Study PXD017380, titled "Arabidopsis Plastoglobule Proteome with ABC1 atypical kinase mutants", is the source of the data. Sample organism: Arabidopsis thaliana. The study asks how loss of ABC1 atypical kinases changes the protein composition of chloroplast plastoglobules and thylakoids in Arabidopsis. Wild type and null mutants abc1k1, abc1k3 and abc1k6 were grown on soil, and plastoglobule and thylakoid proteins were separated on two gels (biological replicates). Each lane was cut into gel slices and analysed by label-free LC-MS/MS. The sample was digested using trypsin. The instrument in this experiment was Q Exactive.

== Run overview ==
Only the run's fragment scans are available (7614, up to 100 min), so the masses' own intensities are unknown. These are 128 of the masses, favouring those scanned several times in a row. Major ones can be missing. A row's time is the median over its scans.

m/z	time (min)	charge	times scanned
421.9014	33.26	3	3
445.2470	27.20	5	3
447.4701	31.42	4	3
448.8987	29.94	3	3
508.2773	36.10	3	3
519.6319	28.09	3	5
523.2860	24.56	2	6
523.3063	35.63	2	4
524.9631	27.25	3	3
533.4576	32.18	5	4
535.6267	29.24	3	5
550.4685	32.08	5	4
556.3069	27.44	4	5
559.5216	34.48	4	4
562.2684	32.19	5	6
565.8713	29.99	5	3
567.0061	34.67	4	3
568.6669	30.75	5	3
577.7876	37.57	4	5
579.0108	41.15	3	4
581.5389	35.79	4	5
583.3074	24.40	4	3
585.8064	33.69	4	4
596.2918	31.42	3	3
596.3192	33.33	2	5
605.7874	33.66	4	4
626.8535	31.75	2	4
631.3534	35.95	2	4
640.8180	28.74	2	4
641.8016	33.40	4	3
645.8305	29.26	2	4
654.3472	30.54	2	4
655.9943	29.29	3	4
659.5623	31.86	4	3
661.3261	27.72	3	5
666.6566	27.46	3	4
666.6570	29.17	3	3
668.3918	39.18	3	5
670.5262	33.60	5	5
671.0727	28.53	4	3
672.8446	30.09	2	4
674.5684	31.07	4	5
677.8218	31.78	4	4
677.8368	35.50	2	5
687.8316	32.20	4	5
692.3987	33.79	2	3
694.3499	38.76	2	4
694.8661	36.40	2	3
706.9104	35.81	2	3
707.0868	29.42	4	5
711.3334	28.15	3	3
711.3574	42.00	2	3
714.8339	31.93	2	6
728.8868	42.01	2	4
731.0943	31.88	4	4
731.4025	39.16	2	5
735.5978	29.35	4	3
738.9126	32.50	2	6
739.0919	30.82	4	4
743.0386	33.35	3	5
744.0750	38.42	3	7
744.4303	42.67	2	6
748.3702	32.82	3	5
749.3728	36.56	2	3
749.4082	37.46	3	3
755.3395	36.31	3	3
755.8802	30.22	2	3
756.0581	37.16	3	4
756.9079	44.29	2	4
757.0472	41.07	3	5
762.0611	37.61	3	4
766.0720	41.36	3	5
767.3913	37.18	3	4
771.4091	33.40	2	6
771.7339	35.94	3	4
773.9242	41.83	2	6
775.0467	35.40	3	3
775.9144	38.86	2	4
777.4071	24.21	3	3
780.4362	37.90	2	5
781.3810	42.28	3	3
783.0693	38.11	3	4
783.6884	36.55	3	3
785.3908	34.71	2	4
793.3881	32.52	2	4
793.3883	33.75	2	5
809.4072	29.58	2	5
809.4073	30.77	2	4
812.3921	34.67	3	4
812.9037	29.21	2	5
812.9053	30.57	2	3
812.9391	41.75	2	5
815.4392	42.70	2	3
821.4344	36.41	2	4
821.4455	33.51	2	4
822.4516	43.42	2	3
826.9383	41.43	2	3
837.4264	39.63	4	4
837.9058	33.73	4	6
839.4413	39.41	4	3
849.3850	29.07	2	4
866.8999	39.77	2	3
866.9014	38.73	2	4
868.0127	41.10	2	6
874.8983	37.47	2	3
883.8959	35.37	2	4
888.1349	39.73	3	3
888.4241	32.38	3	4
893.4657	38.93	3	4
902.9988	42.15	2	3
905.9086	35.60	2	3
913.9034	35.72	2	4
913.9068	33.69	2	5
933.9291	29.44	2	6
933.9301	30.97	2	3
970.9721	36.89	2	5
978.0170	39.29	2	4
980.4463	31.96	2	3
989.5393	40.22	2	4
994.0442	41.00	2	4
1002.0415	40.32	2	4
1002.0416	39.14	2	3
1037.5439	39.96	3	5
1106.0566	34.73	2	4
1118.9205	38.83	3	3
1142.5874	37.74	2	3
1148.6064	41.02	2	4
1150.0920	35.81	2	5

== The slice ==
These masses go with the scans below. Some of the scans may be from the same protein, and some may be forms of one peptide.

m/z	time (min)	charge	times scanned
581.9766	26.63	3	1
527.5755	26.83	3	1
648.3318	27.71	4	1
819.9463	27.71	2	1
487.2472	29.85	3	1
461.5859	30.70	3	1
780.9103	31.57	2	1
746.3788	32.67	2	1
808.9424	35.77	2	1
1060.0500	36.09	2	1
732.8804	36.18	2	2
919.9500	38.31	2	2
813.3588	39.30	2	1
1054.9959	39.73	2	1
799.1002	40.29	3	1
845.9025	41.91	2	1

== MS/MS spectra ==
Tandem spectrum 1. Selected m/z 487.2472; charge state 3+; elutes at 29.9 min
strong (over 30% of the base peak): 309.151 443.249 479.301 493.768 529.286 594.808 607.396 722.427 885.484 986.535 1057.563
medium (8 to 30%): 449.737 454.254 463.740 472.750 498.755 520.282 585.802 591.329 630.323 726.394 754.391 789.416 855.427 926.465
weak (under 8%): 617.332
Proposed peptides: {"EAAMATYDKPIHI": "99%"}
Protein: Dihydrolipoyl dehydrogenase 1, mitochondrial (LPD1, Q9M5K3)
What each peak is: 443.249: y7++; 479.301: y4; 493.768: y8++; 520.282: y9-H2O++; 529.286: y9++; 585.802: y10-H2O++; 594.808: y10++; 607.396: y5; 630.323: y11++; 722.427: y6; 885.484: y7; 986.535: y8; 1057.563: y9

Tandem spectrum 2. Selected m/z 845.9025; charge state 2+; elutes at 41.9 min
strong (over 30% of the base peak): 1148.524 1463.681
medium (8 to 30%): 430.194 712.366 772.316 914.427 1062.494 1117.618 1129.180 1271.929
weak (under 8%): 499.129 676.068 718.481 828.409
Proposed peptides: {"NLDSISFSDW(diox)FLSK": "35%", "anything else": "65%"}
Protein: Zeta-carotene desaturase, chloroplastic/chromoplastic (ZDS1, Q38893), if the peptide is right
What each peak is: 430.194: b4; 712.366: y5; 914.427: y7; 1148.524: y9; 1463.681: y12

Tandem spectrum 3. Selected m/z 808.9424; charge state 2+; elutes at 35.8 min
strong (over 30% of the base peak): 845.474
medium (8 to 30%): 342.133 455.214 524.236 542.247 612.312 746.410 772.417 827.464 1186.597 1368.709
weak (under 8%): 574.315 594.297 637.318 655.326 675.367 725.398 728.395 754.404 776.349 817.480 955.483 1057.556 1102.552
Proposed peptides: {"KLSSSATAVPDELSLV": "90%"}
Protein: Zeta-carotene desaturase, chloroplastic/chromoplastic (ZDS1, Q38893)
What each peak is: 342.133: internal PDE; 455.214: internal PDEL; 542.247: internal PDELS; 574.315: b6; 675.367: b7; 728.395: b8-H2O; 746.410: b8; 754.404: y7-H2O; 772.417: y7; 817.480: a9; 827.464: b9-H2O; 845.474: b9; 1057.556: b11; 1186.597: b12; 1368.709: b14-H2O

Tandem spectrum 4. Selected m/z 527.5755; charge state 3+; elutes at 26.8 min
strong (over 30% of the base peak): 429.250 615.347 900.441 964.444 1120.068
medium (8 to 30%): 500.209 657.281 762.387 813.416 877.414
Proposed peptides: {"SLDSDVSDM(ox)SVNAPK": "90%"}
Protein: Zeta-carotene desaturase, chloroplastic/chromoplastic (ZDS1, Q38893)
What each peak is: 429.250: y4; 500.209: b5-H2O; 615.347: y6; 762.387: y7; 813.416: y8-CH4SO; 877.414: y8; 964.444: y9

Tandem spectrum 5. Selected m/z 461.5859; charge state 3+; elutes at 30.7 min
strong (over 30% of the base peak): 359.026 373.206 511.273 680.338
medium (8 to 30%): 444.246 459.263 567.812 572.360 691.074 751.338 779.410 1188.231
Proposed peptides: {"TFIGGKVGSFVDR": "90%"}
Protein: Zeta-carotene desaturase, chloroplastic/chromoplastic (ZDS1, Q38893)
What each peak is: 511.273: y10++; 567.812: y11++; 680.338: y6; 779.410: y7

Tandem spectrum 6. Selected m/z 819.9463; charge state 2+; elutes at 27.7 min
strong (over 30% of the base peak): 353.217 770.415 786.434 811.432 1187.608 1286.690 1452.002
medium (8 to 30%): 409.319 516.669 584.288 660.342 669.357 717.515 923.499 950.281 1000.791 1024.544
Proposed peptides: {"VPGVVYTHPEVASVGK": "90%"}
Protein: Dihydrolipoyl dehydrogenase 1, mitochondrial (LPD1, Q9M5K3)
What each peak is: 353.217: b4; 770.415: y15++; 786.434: y8; 811.432: precursor-NH3++; 923.499: y9; 1024.544: y10; 1187.608: y11; 1286.690: y12

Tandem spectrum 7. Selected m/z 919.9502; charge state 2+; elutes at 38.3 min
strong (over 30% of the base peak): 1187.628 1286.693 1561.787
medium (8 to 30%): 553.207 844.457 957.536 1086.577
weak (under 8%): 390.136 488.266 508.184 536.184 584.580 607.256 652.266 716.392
Proposed peptides: {"YNGW(diox)VTELQDIELAR": "85%", "anything else": "15%"}
Protein: Zeta-carotene desaturase, chloroplastic/chromoplastic (ZDS1, Q38893)
What each peak is: 553.207: b4; 652.266: b5; 716.392: y6; 844.457: y7; 957.536: y8; 1086.577: y9; 1187.628: y10; 1286.693: y11; 1561.787: y13

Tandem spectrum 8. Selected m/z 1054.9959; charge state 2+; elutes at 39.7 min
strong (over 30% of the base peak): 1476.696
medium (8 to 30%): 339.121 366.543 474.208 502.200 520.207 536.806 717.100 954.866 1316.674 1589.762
Proposed peptides: {"(pyro)-QASSYIC(cam)DAGEELAELNKK": "60%", "anything else": "40%"}
Protein: Zeta-carotene desaturase, chloroplastic/chromoplastic (ZDS1, Q38893), if the peptide is right
What each peak is: 502.200: b5-H2O; 520.207: b5; 1316.674: y12; 1476.696: y13; 1589.762: y14

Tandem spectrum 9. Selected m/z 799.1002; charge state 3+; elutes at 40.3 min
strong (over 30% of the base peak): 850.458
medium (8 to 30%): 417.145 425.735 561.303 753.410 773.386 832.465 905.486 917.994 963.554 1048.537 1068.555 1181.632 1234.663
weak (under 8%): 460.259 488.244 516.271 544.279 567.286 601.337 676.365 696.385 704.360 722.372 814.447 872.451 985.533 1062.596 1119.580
Proposed peptides: {"FLSNVPGVYAIGDVIPGPMLAHK": "90%"}
Protein: Dihydrolipoyl dehydrogenase 1, mitochondrial (LPD1, Q9M5K3)
What each peak is: 425.735: y8++; 544.279: b5-NH3; 561.303: b5; 601.337: internal PGVYAI; 696.385: y6; 753.410: y7; 814.447: b8; 850.458: y8; 917.994: y18++; 963.554: y9; 1048.537: b10; 1062.596: y10; 1234.663: y12

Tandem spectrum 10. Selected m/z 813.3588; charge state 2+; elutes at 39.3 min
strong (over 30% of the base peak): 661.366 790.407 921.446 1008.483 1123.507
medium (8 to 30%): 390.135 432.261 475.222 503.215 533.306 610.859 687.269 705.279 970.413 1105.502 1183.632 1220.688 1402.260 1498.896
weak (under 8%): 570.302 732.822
Proposed peptides: {"(pyro)-QDYIDSMEGATLSGR": "99%"}
Protein: Zeta-carotene desaturase, chloroplastic/chromoplastic (ZDS1, Q38893)
What each peak is: 390.135: b3; 432.261: y4; 475.222: a4; 503.215: b4; 533.306: y5; 661.366: y7; 687.269: b6-H2O; 705.279: b6; 790.407: y8; 921.446: y9; 1008.483: y10; 1105.502: y11-H2O; 1123.507: y11

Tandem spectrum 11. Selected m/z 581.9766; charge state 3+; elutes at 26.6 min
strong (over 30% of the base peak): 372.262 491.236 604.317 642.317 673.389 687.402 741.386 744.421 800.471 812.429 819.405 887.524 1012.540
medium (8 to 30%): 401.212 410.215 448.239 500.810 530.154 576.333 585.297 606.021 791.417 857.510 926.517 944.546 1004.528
Proposed peptides: {"RGYNIQSLAVGHAETK": "99%"}
Protein: Acetolactate synthase small subunit 1, chloroplastic (AHASS1, Q93YZ7)
What each peak is: 448.239: y4; 491.236: b4; 585.297: y5; 604.317: b5; 642.317: y6; 741.386: y7; 791.417: a7; 812.429: y8; 819.405: b7; 1012.540: y10

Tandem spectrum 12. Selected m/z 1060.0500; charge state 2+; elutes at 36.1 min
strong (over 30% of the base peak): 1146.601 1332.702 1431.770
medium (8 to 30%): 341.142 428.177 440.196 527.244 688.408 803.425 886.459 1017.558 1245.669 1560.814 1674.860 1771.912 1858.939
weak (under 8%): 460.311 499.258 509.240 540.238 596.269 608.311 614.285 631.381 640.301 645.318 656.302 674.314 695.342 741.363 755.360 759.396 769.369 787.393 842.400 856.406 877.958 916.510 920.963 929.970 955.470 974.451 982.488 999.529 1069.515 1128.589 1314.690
Proposed peptides: {"FISPNEVSVETIDGGNTIVK": "99%"}
Protein: Dihydrolipoyl dehydrogenase 1, mitochondrial (LPD1, Q9M5K3)
What each peak is: 428.177: internal SPNE; 460.311: y4; 527.244: internal PNEVS; 631.381: y6; 688.408: y7; 787.393: b7; 803.425: y8; 886.459: y17++; 916.510: y9; 920.963: y18-H2O++; 929.970: y18++; 1017.558: y10; 1128.589: y11-H2O; 1146.601: y11; 1245.669: y12; 1314.690: y13-H2O; 1332.702: y13; 1431.770: y14; 1560.814: y15; 1674.860: y16; 1771.912: y17; 1858.939: y18

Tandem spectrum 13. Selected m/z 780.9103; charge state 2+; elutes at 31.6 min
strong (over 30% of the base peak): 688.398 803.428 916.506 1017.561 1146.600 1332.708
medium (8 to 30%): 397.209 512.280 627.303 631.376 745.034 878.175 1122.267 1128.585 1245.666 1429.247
Against scan 12, the neutral mass is about 558.28 Da lighter. Recurring here: scan 12's y6, y7, y8, y9, y10, y11, y12 and y13.
Proposed peptides: {"EVSVETIDGGNTIVK": "99%"}
Protein: Dihydrolipoyl dehydrogenase 1, mitochondrial (LPD1, Q9M5K3)
What each peak is: 397.209: b4-H2O; 627.303: b6-H2O; 631.376: y6; 688.398: y7; 803.428: y8; 916.506: y9; 1017.561: y10; 1128.585: y11-H2O; 1146.600: y11; 1245.666: y12; 1332.708: y13

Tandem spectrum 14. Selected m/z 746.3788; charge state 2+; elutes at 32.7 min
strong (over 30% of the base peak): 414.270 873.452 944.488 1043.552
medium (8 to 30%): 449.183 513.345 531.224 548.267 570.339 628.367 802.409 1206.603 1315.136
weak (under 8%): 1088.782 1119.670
Proposed peptides: {"ADVYVAAC(pam)DVPGIK": "90%"}
Protein: Zeta-carotene desaturase, chloroplastic/chromoplastic (ZDS1, Q38893)
What each peak is: 414.270: y4; 513.345: y5; 548.267: b5; 628.367: y6; 802.409: y7; 873.452: y8; 944.488: y9; 1043.552: y10; 1206.603: y11

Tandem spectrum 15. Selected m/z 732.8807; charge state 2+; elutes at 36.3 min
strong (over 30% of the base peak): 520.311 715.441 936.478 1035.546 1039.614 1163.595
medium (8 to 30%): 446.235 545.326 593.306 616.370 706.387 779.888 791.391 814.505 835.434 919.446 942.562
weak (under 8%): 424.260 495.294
Proposed peptides: {"VAMQVTELFPSSR": "99%"}
Protein: Zeta-carotene desaturase, chloroplastic/chromoplastic (ZDS1, Q38893)
What each peak is: 446.235: y4; 593.306: y5; 706.387: y6; 835.434: y7; 919.446: y8-NH3; 936.478: y8; 1035.546: y9; 1163.595: y10

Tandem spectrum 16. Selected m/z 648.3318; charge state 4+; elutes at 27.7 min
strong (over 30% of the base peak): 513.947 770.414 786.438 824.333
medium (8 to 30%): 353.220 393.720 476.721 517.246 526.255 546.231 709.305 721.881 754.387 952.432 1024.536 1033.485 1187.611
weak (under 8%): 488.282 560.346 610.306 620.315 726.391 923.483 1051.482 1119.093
Against scan 6, the neutral mass is about 951.42 Da heavier. Recurring here: that scan's y8, y9, y10, y11 and y15++.
Proposed peptides: {"HGHVDYDKVPGVVYTHPEVASVGK": "90%"}
Protein: Dihydrolipoyl dehydrogenase 1, mitochondrial (LPD1, Q9M5K3)
What each peak is: 353.220: internal VPGV; 393.720: y8++; 476.721: b8++; 513.947: y15+++; 517.246: b9-H2O++; 526.255: b9++; 560.346: y6; 709.305: b6; 721.881: y14++; 770.414: y15++; 786.438: y8; 824.333: b7; 923.483: y9; 952.432: b8; 1024.536: y10; 1033.485: b9-H2O; 1051.482: b9; 1187.611: y11

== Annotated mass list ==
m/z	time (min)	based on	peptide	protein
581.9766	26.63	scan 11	RGYNIQSLAVGHAETK	AHASS1
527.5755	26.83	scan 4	SLDSDVSDM(ox)SVNAPK	ZDS1
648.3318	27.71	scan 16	HGHVDYDKVPGVVYTHPEVASVGK	LPD1
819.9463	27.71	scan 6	VPGVVYTHPEVASVGK	LPD1
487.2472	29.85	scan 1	EAAMATYDKPIHI	LPD1
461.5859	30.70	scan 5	TFIGGKVGSFVDR	ZDS1
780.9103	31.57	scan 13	EVSVETIDGGNTIVK	LPD1
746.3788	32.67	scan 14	ADVYVAAC(pam)DVPGIK	ZDS1
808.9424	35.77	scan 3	KLSSSATAVPDELSLV	ZDS1
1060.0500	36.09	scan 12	FISPNEVSVETIDGGNTIVK	LPD1
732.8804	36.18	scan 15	VAMQVTELFPSSR	ZDS1
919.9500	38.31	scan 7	YNGW(diox)VTELQDIELAR	ZDS1
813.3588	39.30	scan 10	(pyro)-QDYIDSMEGATLSGR	ZDS1
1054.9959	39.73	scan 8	(pyro)-QASSYIC(cam)DAGEELAELNKK (uncertain)	ZDS1, if the peptide is right
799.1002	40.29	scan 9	FLSNVPGVYAIGDVIPGPMLAHK	LPD1
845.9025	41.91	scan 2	NLDSISFSDW(diox)FLSK (only a guess)	ZDS1, if the peptide is right

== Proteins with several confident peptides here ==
- Scans 1, 6, 9, 12, 13 and 16: 6 peptides of Dihydrolipoyl dehydrogenase 1, mitochondrial (LPD1, Q9M5K3). These scans cover residues 157-176, 342-364, 380-403 and 495-507 of its 507 residues.
- Scans 3, 4, 5, 7, 10, 14 and 15: 7 peptides of Zeta-carotene desaturase, chloroplastic/chromoplastic (ZDS1, Q38893). These scans cover residues 28-42, 89-101, 330-343, 374-388, 452-464, 510-524 and 543-558 of its 558 residues. Scans 2 and 8 may belong here too.